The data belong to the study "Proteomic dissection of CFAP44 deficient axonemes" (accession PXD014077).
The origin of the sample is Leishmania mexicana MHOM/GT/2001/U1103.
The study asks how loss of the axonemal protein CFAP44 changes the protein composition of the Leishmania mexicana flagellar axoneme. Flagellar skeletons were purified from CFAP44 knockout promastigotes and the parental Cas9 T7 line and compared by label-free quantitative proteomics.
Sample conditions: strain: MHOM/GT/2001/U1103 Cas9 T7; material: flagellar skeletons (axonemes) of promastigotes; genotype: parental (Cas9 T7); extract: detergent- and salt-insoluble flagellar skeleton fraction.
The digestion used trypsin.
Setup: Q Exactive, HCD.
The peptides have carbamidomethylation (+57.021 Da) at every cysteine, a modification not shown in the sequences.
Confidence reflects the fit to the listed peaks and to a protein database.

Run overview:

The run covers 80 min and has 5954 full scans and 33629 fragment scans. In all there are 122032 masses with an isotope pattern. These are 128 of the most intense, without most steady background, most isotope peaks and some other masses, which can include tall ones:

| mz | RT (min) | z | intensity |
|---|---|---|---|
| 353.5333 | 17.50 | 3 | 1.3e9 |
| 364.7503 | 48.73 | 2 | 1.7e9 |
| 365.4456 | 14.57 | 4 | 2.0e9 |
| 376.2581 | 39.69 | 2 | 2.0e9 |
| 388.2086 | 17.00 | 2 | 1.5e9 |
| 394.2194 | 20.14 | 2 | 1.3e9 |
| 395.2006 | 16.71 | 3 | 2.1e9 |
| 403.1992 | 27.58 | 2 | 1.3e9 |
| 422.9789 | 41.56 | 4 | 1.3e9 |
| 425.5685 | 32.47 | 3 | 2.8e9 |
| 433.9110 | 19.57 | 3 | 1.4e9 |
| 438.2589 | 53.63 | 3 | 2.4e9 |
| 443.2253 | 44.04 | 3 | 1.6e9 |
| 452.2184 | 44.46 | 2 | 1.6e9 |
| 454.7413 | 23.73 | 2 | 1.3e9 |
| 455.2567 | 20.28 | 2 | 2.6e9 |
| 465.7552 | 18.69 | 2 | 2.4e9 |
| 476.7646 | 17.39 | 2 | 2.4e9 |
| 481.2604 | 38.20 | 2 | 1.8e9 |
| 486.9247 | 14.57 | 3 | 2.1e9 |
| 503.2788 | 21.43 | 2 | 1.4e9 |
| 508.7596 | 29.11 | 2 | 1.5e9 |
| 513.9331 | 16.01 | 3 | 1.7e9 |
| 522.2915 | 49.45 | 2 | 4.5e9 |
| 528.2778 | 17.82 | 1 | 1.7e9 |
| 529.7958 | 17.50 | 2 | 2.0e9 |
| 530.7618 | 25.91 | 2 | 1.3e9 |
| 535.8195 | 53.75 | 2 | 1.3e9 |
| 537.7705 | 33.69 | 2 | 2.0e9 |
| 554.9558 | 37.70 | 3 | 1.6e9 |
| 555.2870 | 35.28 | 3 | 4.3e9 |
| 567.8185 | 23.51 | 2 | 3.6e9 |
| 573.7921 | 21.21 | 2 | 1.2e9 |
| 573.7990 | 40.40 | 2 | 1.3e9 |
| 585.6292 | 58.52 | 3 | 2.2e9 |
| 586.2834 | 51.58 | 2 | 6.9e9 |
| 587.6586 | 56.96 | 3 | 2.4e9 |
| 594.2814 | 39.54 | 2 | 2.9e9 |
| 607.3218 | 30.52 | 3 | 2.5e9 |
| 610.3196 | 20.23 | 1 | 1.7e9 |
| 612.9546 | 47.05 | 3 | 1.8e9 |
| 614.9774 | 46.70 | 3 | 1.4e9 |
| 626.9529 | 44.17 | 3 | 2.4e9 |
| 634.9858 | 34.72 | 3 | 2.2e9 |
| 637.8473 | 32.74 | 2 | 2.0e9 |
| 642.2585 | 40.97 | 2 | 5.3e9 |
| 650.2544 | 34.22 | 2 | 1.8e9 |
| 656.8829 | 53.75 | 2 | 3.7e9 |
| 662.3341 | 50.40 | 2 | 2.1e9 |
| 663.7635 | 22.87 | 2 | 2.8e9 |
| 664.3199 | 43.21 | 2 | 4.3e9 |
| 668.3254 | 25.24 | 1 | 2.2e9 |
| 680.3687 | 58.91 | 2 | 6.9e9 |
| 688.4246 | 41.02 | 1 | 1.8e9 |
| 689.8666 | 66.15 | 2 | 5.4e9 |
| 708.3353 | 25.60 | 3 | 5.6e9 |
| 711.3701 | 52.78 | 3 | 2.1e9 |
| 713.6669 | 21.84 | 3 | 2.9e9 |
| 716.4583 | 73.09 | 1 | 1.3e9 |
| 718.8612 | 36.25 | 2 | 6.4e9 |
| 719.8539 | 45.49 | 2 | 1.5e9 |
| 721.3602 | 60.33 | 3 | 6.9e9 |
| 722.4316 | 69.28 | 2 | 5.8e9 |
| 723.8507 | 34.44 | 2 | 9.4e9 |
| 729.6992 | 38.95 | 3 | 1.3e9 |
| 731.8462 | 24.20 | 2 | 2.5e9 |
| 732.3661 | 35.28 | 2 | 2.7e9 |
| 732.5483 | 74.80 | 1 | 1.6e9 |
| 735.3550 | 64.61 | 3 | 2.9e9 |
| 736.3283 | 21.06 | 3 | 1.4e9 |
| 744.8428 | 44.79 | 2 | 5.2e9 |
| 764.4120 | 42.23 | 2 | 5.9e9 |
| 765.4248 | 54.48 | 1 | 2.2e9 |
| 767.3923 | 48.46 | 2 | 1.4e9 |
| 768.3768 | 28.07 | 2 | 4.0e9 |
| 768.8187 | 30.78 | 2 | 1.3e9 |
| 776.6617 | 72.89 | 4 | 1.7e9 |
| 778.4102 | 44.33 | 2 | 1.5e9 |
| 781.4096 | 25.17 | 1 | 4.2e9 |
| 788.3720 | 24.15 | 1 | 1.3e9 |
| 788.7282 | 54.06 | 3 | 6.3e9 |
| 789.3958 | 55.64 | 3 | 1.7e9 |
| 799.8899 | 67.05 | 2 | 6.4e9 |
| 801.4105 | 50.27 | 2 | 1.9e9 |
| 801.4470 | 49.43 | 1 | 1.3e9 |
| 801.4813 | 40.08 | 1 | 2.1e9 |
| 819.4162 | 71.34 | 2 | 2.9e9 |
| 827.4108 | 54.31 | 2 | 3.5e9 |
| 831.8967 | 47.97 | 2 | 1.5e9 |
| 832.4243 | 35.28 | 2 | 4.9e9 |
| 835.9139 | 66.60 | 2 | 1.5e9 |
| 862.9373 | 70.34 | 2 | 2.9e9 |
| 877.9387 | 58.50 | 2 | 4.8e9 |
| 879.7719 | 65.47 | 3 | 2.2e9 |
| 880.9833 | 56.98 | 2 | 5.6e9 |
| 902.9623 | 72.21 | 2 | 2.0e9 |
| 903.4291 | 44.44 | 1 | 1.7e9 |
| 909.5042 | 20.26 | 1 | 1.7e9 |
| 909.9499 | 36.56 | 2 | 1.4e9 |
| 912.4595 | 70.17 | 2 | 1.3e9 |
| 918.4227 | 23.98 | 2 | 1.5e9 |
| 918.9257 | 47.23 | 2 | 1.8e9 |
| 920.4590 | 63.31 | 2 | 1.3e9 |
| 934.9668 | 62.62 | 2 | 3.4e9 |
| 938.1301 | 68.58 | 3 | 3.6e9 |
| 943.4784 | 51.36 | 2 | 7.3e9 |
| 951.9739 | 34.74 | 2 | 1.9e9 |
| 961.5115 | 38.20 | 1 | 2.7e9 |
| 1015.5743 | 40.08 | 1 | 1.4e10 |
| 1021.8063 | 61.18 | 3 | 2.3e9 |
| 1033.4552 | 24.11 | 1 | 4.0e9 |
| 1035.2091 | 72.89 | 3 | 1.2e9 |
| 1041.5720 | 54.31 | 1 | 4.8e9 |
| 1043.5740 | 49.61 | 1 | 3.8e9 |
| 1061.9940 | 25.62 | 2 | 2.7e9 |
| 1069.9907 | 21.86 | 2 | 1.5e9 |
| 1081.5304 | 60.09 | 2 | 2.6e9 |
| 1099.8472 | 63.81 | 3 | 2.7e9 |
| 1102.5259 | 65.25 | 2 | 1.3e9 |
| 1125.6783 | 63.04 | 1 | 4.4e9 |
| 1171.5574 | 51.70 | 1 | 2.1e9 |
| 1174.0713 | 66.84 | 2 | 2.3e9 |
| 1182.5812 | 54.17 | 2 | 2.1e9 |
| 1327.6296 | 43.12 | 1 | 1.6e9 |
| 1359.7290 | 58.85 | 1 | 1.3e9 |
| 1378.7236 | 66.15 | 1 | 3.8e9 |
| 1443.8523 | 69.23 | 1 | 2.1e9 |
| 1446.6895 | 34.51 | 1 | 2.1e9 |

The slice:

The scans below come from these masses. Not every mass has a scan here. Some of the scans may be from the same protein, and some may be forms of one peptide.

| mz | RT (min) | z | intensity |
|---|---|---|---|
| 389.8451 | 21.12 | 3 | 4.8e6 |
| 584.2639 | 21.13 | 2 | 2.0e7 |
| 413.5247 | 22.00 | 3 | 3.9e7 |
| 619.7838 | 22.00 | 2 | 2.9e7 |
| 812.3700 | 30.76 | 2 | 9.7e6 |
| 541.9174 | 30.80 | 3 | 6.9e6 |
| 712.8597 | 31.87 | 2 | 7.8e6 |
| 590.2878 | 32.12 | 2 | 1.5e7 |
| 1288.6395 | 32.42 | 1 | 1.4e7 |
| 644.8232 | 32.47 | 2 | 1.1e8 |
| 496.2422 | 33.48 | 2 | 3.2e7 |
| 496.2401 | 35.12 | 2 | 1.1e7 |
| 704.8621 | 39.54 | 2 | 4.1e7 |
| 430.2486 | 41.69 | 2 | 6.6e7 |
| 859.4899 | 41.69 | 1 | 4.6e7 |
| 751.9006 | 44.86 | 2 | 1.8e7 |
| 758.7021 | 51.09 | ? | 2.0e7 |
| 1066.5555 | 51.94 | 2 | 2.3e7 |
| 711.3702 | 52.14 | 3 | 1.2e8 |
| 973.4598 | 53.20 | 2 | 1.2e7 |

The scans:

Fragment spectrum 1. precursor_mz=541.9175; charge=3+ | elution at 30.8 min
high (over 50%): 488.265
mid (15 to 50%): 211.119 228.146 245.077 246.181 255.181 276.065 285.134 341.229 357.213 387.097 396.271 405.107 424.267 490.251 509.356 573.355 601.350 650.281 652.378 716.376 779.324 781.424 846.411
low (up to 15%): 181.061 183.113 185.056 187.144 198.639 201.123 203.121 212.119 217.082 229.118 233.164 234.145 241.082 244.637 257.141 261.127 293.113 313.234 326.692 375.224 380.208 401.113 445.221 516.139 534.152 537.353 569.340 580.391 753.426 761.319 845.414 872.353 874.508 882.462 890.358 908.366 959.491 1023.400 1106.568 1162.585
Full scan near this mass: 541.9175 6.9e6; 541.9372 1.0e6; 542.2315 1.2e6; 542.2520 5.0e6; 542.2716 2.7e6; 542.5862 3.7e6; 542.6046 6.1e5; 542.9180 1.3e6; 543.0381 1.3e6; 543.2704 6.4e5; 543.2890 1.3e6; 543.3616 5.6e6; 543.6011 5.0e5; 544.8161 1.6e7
Likeliest peptide: ARLM(ox)LDEECDEVK [0.99]
Peaks accounted for:
201.123: int LD-CO
211.119: b2-NH3
217.082: int DE-CO
228.146: b2
229.118: int LD
244.637: b4^2
245.077: int DE
246.181: y2
261.127: int LM(ox)
276.065: int CD
313.234: a3
341.229: b3
357.213: y3-H2O
375.224: y3
387.097: int ECD-H2O
405.107: int ECD
424.267: b4-CH4SO
488.265: b4
490.251: y4
534.152: int DEEC
537.353: b5-CH4SO
573.355: a5
601.350: b5
650.281: y5
652.378: b6-CH4SO
716.376: b6
761.319: y6-H2O
779.324: y6
781.424: b7-CH4SO
845.414: b7
890.358: y7-H2O
908.366: y7
1023.400: y8

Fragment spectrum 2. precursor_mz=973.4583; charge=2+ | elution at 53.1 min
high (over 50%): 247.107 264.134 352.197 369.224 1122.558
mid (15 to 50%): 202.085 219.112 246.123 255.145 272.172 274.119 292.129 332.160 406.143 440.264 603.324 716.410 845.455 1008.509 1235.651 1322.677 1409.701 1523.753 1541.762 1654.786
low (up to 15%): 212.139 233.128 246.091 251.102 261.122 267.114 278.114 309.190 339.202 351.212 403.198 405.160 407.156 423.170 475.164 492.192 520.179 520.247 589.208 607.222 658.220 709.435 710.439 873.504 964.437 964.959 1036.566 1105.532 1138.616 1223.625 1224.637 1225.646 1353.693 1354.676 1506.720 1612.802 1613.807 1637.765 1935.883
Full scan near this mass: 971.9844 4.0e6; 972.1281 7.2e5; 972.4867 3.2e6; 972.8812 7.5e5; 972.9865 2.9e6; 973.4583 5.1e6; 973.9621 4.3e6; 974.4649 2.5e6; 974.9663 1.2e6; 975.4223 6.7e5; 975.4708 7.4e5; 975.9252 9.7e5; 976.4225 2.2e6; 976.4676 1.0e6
Likeliest peptide: QYMNSSINYELYAPPR [0.99]
Peaks accounted for:
246.091: int MN
255.145: y2-NH3
264.134: a2
272.172: y2
274.119: b2-H2O
278.114: int NY
292.129: b2
332.160: int YAP
351.212: y3-H2O
352.197: y3-NH3
369.224: y3
405.160: b3-H2O
406.143: b3-NH3
407.156: int NYE
423.170: b3
440.264: y4
520.179: b4-NH3
603.324: y5
607.222: b5-NH3
716.410: y6
845.455: y7
964.959: p-NH3^2
1008.509: y8
1105.532: y9-NH3
1122.558: y9
1235.651: y10
1322.677: y11
1409.701: y12
1506.720: y13-NH3
1523.753: y13
1637.765: y14-NH3
1654.786: y14

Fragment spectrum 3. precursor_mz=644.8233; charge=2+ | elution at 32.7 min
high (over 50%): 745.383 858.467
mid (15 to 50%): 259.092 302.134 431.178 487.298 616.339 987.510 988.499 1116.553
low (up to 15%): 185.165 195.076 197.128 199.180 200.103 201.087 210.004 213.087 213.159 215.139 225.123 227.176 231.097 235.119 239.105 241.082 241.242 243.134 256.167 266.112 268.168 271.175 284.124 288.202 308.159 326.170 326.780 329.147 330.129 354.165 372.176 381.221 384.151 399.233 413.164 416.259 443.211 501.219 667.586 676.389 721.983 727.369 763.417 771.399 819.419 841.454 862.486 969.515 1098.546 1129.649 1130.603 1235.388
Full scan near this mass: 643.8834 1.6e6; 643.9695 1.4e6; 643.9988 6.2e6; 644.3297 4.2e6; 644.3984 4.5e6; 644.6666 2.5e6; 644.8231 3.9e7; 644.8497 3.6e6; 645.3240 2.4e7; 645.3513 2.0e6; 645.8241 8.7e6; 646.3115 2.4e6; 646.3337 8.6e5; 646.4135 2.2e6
Likeliest peptide: TAEEIEEAQLR [0.99]
Peaks accounted for:
200.103: int AQ
201.087: int AE
215.139: int EI-CO
225.123: int EI-H2O
231.097: int EE-CO
241.082: int EE-H2O
243.134: int EI
259.092: int EE
271.175: y2-NH3
284.124: b3-H2O
288.202: y2
302.134: b3
329.147: int EAQ
330.129: int AEE
354.165: int EEI-H2O
372.176: int EEI
399.233: y3-NH3
413.164: b4-H2O
416.259: y3
431.178: b4
443.211: int AEEI
487.298: y4
501.219: int EEIE
616.339: y5
727.369: y6-H2O
745.383: y6
858.467: y7
987.510: y8
1098.546: y9-H2O
1116.553: y9

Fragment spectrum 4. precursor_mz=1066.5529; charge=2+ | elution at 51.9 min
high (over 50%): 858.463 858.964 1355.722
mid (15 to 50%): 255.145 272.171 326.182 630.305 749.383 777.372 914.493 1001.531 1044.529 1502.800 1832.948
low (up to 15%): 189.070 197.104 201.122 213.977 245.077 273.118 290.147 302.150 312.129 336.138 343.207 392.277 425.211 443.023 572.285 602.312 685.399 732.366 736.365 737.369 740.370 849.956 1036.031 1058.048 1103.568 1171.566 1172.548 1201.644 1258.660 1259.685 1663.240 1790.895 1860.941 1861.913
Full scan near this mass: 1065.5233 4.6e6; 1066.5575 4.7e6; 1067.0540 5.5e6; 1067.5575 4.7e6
Likeliest peptide: GMIDGRFPGSLSGTAATAVAPR [0.98]
Peaks accounted for:
189.070: b2
201.122: int SL
255.145: y2-NH3
272.171: y2
302.150: b3
326.182: y3-NH3
343.207: y3
630.305: b6
685.399: y7
777.372: b7
849.956: y18-NH3^2
858.463: y18^2
858.964: y18^2 iso1
914.493: y10
1001.531: y11
1058.048: p-NH3^2
1201.644: y13
1258.660: y14
1355.722: y15
1502.800: y16
1860.941: b20

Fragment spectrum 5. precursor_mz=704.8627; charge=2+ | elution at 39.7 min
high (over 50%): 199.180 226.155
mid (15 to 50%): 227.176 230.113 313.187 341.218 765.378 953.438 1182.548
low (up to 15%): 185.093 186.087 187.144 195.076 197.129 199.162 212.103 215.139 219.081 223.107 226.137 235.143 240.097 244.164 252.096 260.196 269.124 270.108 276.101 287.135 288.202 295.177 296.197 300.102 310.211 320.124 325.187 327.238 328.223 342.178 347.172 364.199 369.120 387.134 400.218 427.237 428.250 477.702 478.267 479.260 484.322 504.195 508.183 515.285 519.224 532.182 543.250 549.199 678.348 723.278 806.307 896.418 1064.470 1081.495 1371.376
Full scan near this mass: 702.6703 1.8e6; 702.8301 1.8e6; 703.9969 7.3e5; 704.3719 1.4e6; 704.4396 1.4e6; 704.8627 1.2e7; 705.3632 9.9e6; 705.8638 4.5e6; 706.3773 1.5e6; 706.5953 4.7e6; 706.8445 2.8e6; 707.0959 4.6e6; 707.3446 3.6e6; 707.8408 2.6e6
Likeliest peptide: LLTQGMSYSSPKP [0.99]
Peaks accounted for:
185.093: int SP
186.087: int QG
187.144: int LT-CO
197.129: int LT-H2O
199.180: a2
212.103: int TQ-H2O
215.139: int LT
219.081: int MS
226.155: y2-H2O
227.176: b2
230.113: int TQ
244.164: y2
269.124: int TQG-H2O
276.101: int GMS
287.135: int TQG
295.177: int SPK-H2O
310.211: b3-H2O
313.187: int SPK
328.223: b3
341.218: y3
400.218: int LTQG
428.250: y4
515.285: y5
678.348: y6
765.378: y7
896.418: y8
953.438: y9
1064.470: y10-NH3
1081.495: y10
1182.548: y11

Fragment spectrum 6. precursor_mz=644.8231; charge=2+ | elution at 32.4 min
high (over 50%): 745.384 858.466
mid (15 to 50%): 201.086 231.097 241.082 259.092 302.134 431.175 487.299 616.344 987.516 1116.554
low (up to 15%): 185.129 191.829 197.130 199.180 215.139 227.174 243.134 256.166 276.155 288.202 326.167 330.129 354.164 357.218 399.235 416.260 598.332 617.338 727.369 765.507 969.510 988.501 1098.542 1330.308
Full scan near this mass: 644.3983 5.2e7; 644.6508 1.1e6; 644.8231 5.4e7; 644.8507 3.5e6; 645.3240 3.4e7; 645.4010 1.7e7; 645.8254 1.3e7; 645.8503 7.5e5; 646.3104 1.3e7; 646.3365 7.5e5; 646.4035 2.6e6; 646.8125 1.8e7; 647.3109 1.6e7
Same precursor as scan 3 and at about the same time. The peaks in common include scan 3's y2, y3, y4, y5, y6, y7, y8 and y9.
Likeliest peptide: TAEEIEEAQLR [0.99]
Peaks accounted for:
201.086: int AE
215.139: int EI-CO
231.097: int EE-CO
241.082: int EE-H2O
243.134: int EI
259.092: int EE
288.202: y2
302.134: b3
330.129: int AEE
399.235: y3-NH3
416.260: y3
431.175: b4
487.299: y4
598.332: y5-H2O
616.344: y5
727.369: y6-H2O
745.384: y6
858.466: y7
969.510: y8-H2O
987.516: y8
1098.542: y9-H2O
1116.554: y9

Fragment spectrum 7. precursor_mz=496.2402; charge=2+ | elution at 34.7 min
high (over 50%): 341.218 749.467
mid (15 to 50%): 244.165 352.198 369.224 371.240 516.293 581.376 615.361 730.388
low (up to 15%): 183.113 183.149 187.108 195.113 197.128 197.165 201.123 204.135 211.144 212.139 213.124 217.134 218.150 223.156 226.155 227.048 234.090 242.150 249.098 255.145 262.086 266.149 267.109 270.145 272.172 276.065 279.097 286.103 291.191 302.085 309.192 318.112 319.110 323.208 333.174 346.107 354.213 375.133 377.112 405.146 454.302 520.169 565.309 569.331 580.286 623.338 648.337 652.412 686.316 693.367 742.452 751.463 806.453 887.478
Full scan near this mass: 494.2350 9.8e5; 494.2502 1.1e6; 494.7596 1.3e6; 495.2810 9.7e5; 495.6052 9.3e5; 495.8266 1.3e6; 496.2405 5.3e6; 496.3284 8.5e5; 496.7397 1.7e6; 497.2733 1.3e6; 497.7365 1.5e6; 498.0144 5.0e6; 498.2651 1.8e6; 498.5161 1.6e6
Likeliest peptide: TCDVFPPR [0.90]
Peaks accounted for:
234.090: a2
255.145: y2-NH3
262.086: b2
272.172: y2
352.198: y3-NH3
369.224: y3
375.133: int CDV
377.112: b3
516.293: y4
615.361: y5
730.388: y6
Likely interfering peptide: KIPAPIPVR, 2+, precursor 495.83. Ions: y3 371.240, y5 581.376, y6 652.412, y7 749.467

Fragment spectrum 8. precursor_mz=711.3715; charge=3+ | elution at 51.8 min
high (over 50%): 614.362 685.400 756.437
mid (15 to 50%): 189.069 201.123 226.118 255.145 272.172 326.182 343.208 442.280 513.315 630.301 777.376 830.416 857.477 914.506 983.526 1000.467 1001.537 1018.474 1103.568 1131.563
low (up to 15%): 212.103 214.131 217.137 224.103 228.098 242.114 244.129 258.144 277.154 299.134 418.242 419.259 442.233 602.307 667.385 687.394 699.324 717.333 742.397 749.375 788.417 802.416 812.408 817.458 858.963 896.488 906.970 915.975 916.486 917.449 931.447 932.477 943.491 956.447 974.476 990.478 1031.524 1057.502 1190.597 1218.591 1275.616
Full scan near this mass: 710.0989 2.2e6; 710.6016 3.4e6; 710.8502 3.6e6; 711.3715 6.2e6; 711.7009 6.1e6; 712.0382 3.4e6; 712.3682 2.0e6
The same neutral mass as scan 4, in a different charge state and at about the same time. Shared peaks include scan 4's b2, b6, b7, y2, y3, y7, y10 and y11.
Likeliest peptide: GMIDGRFPGSLSGTAATAVAPR [0.99]
Peaks accounted for:
189.069: b2
201.123: int SL
214.131: int GR
224.103: int PGS-H2O
226.118: int TAA-H2O
242.114: int PGS
244.129: int TAA
255.145: y2-NH3
258.144: int GSL
272.172: y2
326.182: y3-NH3
343.208: y3
442.233: int PGSLS
442.280: y4
513.315: y5
602.307: a6
614.362: y6
630.301: b6
667.385: y7-H2O
685.400: y7
749.375: a7
756.437: y8
777.376: b7
857.477: y9
896.488: y10-H2O
906.970: y19-H2O^2
914.506: y10
915.975: y19^2
931.447: b9
983.526: y11-H2O
990.478: a10
1000.467: b10-H2O
1001.537: y11
1018.474: b10
1103.568: a11
1131.563: b11
1190.597: a12
1218.591: b12
1275.616: b13

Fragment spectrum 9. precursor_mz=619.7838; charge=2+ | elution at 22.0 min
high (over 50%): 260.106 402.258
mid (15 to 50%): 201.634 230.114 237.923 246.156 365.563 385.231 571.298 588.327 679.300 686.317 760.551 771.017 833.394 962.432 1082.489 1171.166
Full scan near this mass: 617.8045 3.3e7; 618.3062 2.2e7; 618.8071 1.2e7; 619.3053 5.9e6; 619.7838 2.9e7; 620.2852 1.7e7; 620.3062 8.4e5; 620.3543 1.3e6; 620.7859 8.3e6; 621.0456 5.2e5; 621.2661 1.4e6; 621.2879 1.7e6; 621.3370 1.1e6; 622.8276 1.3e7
Likeliest peptide: MQEFDADRAR [0.90]
Peaks accounted for:
246.156: y2
260.106: b2
385.231: y3-NH3
402.258: y3
571.298: y5-NH3
588.327: y5
686.317: y6-NH3
833.394: y7-NH3
962.432: y8-NH3

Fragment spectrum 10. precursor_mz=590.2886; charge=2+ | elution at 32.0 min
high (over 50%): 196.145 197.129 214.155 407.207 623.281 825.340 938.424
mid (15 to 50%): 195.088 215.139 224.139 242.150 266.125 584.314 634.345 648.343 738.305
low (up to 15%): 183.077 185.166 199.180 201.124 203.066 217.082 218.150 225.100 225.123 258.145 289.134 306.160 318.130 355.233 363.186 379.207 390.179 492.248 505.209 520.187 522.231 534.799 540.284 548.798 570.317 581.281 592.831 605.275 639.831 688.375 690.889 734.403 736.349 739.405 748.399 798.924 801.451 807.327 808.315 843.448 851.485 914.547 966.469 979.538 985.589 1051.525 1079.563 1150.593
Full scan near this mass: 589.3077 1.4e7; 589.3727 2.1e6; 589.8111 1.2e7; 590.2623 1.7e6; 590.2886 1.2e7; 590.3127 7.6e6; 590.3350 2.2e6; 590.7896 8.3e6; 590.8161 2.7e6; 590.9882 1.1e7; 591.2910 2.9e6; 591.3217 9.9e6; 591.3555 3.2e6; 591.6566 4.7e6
Likeliest peptide: QLISDTDTMR [0.99]
Peaks accounted for:
201.124: int IS
203.066: int SD
214.155: a2
217.082: int DT
224.139: b2-H2O
225.123: b2-NH3
242.150: b2
289.134: y2-NH3
306.160: y2
318.130: int TDT
355.233: b3
390.179: y3-NH3
407.207: y3
505.209: y4-NH3
522.231: y4
581.281: p-H2O^2
605.275: y5-H2O
623.281: y5
738.305: y6
807.327: y7-H2O
808.315: y7-NH3
825.340: y7
938.424: y8

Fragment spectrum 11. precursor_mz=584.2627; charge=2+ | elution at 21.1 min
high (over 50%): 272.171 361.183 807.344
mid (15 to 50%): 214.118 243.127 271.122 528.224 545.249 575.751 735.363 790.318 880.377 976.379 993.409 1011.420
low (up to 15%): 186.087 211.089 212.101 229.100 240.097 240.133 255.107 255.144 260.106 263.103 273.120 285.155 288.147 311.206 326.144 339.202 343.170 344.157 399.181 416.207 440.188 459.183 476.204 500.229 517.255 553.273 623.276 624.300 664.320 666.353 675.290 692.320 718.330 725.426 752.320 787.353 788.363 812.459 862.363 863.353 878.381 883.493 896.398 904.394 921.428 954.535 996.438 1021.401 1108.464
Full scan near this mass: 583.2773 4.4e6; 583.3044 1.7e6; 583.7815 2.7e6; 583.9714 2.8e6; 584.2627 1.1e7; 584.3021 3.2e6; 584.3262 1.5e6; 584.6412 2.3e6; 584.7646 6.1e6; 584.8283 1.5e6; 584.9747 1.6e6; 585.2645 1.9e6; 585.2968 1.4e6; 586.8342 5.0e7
Likeliest peptide: RMQEFDADR [0.99]
Peaks accounted for:
260.106: int MQ
263.103: int FD
271.122: b2-NH3
273.120: y2-NH3
288.147: b2
343.170: y3-H2O
344.157: y3-NH3
361.183: y3
399.181: b3-NH3
416.207: b3
459.183: y4-NH3
476.204: y4
517.255: a4
528.224: b4-NH3
545.249: b4
575.751: p-NH3^2
623.276: y5
664.320: a5
675.290: b5-NH3
692.320: b5
752.320: y6
790.318: b6-NH3
807.344: b6
862.363: y7-H2O
863.353: y7-NH3
878.381: b7
880.377: y7
976.379: b8-NH3
993.409: b8
1011.420: y8

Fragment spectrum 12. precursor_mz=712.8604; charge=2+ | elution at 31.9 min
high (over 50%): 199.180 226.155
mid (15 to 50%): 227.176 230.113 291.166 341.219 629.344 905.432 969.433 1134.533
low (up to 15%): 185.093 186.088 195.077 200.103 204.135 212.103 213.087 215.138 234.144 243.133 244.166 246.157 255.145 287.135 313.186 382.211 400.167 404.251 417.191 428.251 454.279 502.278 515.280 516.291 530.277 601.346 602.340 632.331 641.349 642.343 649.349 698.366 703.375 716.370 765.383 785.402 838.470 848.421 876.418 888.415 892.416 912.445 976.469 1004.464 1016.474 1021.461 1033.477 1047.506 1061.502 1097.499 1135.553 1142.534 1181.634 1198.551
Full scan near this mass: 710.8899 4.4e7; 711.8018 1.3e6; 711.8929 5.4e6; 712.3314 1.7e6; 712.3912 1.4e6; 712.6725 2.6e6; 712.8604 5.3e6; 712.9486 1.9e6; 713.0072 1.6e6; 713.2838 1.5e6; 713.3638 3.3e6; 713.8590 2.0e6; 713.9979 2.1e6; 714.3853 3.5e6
Compared with scan 5, the neutral mass is about 16.00 Da heavier. Shared peaks include that scan's b2, y2, y3, y4, y5 and y7. Shifted by that mass: scan 5's y9 to 969.433, y10 to 1097.499, y11 to 1198.551.
Likeliest peptide: LLTQGM(ox)SYSSPKP [0.99]
Peaks accounted for:
199.180: a2
226.155: y2-H2O
227.176: b2
244.166: y2
287.135: int TQG
313.186: int SPK
341.219: y3
428.251: y4
515.280: y5
765.383: y7
848.421: y8-CH4SO
892.416: b8-H2O
905.432: y9-CH4SO
969.433: y9
1097.499: y10
1198.551: y11

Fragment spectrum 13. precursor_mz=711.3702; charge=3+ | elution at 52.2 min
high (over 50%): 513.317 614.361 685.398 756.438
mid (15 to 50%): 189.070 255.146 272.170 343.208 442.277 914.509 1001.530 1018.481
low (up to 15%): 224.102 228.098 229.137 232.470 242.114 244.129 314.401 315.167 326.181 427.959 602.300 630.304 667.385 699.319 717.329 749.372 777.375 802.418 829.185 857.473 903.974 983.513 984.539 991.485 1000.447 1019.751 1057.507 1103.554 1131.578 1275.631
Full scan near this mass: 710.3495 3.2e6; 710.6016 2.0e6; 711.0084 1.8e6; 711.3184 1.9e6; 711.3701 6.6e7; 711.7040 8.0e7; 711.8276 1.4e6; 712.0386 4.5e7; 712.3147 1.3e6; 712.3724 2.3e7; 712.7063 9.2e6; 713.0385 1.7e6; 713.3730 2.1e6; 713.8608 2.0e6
The same neutral mass as scan 4, in a different charge state and at about the same time. Recurring here: scan 4's b2, b6, b7, y2, y3, y7, y10 and y11.
Likeliest peptide: GMIDGRFPGSLSGTAATAVAPR [0.99]
Peaks accounted for:
189.070: b2
224.102: int PGS-H2O
242.114: int PGS
244.129: int TAA
255.146: y2-NH3
272.170: y2
315.167: int AATA
326.181: y3-NH3
343.208: y3
442.277: y4
513.317: y5
614.361: y6
630.304: b6
667.385: y7-H2O
685.398: y7
756.438: y8
777.375: b7
857.473: y9
914.509: y10
983.513: y11-H2O
1000.447: b10-H2O
1001.530: y11
1018.481: b10
1131.578: b11
1275.631: b13

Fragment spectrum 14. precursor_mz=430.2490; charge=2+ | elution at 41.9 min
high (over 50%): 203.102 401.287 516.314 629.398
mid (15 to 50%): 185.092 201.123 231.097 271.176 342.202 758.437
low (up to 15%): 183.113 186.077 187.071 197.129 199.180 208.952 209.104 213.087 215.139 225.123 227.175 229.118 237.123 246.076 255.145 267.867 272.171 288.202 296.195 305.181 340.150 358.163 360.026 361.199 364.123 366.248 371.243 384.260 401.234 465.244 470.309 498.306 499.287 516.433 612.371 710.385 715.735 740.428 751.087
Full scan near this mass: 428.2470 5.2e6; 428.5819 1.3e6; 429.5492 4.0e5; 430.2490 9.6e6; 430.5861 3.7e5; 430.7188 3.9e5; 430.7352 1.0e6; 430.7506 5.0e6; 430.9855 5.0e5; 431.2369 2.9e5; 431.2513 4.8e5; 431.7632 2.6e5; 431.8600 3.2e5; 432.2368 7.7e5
Likeliest peptide: TELDIIR [0.99]
Peaks accounted for:
199.180: int II-CO
201.123: int LD-CO
203.102: a2
213.087: b2-H2O
227.175: int II
229.118: int LD
231.097: b2
271.176: y2-NH3
288.202: y2
340.150: int ELD-H2O
342.202: int LDI
358.163: int ELD
384.260: y3-NH3
401.287: y3
498.306: y4-H2O
499.287: y4-NH3
516.314: y4
612.371: y5-NH3
629.398: y5
740.428: y6-H2O
758.437: y6

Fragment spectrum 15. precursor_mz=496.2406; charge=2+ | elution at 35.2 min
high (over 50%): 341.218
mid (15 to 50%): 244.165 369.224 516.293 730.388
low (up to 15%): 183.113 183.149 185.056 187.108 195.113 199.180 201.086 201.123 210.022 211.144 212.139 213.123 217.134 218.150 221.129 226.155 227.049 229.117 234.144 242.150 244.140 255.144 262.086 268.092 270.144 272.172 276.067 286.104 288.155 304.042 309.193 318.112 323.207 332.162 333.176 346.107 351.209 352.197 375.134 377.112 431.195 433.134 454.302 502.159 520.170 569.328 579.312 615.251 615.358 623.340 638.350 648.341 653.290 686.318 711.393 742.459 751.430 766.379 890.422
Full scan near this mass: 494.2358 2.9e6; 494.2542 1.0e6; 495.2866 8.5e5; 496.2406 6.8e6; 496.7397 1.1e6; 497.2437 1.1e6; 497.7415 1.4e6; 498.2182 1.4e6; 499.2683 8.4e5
Same precursor as scan 7 and at about the same time. Shared peaks include that scan's b2, b3, y2, y3, y4, y5 and y6.
Likeliest peptide: TCDVFPPR [0.90]
Peaks accounted for:
255.144: y2-NH3
262.086: b2
272.172: y2
352.197: y3-NH3
369.224: y3
375.134: int CDV
377.112: b3
516.293: y4
615.358: y5
730.388: y6
890.422: y7

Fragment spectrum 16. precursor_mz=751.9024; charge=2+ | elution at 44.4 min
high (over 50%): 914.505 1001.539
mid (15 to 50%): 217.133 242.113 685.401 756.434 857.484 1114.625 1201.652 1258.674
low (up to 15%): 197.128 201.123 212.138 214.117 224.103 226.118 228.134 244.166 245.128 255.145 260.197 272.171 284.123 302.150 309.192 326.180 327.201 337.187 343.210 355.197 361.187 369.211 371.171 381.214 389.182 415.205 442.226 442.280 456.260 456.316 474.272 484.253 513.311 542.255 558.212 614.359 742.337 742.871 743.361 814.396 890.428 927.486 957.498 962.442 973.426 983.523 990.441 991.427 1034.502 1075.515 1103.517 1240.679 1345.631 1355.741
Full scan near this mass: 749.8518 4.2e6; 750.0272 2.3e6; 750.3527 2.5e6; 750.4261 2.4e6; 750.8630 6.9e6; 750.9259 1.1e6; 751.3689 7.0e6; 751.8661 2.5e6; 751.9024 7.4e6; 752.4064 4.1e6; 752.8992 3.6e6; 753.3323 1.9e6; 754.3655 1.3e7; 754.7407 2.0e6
Against scan 13, this peptide measures about 629.30 Da lighter. Recurring here: scan 13's y4, y5, y6, y7, y8, y9, y10 and y11. Moved by the same mass: scan 13's b10 to 389.182 (b4 here).
Likeliest peptide: FPGSLSGTAATAVAPR [0.99]
Peaks accounted for:
201.123: int SL
217.133: a2
224.103: int PGS-H2O
242.113: int PGS
245.128: b2
255.145: y2-NH3
272.171: y2
302.150: b3
326.180: y3-NH3
343.210: y3
355.197: int PGSL
361.187: a4
371.171: b4-H2O
389.182: b4
442.226: int PGSLS
442.280: y4
484.253: b5-H2O
513.311: y5
614.359: y6
685.401: y7
756.434: y8
857.484: y9
914.505: y10
983.523: y11-H2O
1001.539: y11
1114.625: y12
1201.652: y13
1240.679: y14-H2O
1258.674: y14
1355.741: y15

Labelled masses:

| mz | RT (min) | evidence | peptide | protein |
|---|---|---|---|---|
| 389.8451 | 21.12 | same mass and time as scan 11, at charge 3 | RMQEFDADR | Cilia- and flagella-associated protein 45 (E9ANC5) |
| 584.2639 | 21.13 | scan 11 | RMQEFDADR | Cilia- and flagella-associated protein 45 (E9ANC5) |
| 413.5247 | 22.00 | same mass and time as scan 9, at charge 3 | MQEFDADRAR | Cilia- and flagella-associated protein 45 (E9ANC5) |
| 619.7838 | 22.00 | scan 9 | MQEFDADRAR | Cilia- and flagella-associated protein 45 (E9ANC5) |
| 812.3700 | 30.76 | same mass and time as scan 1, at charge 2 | ARLM(ox)LDEECDEVK | Cilia- and flagella-associated protein 45 (E9ANC5) |
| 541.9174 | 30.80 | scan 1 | ARLM(ox)LDEECDEVK | Cilia- and flagella-associated protein 45 (E9ANC5) |
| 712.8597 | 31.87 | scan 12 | LLTQGM(ox)SYSSPKP | Dynein regulatory complex protein 1 C-terminal domain-containing protein (E9AU95) |
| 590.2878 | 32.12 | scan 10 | QLISDTDTMR | Dynein regulatory complex protein 1 C-terminal domain-containing protein (E9AU95) |
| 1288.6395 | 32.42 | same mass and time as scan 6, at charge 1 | TAEEIEEAQLR | Cilia- and flagella-associated protein 45 (E9ANC5) |
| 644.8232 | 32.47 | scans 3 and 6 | TAEEIEEAQLR | Cilia- and flagella-associated protein 45 (E9ANC5) |
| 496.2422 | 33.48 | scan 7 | TCDVFPPR | Cilia- and flagella-associated protein 45 (E9ANC5) |
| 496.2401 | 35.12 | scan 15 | TCDVFPPR | Cilia- and flagella-associated protein 45 (E9ANC5) |
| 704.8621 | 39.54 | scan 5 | LLTQGMSYSSPKP | Dynein regulatory complex protein 1 C-terminal domain-containing protein (E9AU95) |
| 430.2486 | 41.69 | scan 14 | TELDIIR | Cilia- and flagella-associated protein 45 (E9ANC5) |
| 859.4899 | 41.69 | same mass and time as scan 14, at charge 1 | TELDIIR | Cilia- and flagella-associated protein 45 (E9ANC5) |
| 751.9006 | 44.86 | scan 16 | FPGSLSGTAATAVAPR | Cilia- and flagella-associated protein 45 (E9ANC5) |
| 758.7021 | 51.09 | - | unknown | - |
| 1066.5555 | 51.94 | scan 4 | GMIDGRFPGSLSGTAATAVAPR | Cilia- and flagella-associated protein 45 (E9ANC5) |
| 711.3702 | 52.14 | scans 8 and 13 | GMIDGRFPGSLSGTAATAVAPR | Cilia- and flagella-associated protein 45 (E9ANC5) |
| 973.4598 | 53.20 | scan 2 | QYMNSSINYELYAPPR | Dynein regulatory complex protein 1 C-terminal domain-containing protein (E9AU95) |

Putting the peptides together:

- Scans 1, 3, 4, 6, 7, 8, 9, 11, 13, 14, 15 and 16: 8 peptides of Cilia- and flagella-associated protein 45 (LMXM_10_1150, E9ANC5). These scans cover residues 8-15, 43-71, 83-93, 100-110 and 117-129 of its 480 residues.
- Scans 2, 5, 10 and 12: 3 peptides of Dynein regulatory complex protein 1 C-terminal domain-containing protein (LMXM_36_6590, E9AU95). These scans cover residues 599-608 and 620-648 of its 648 residues.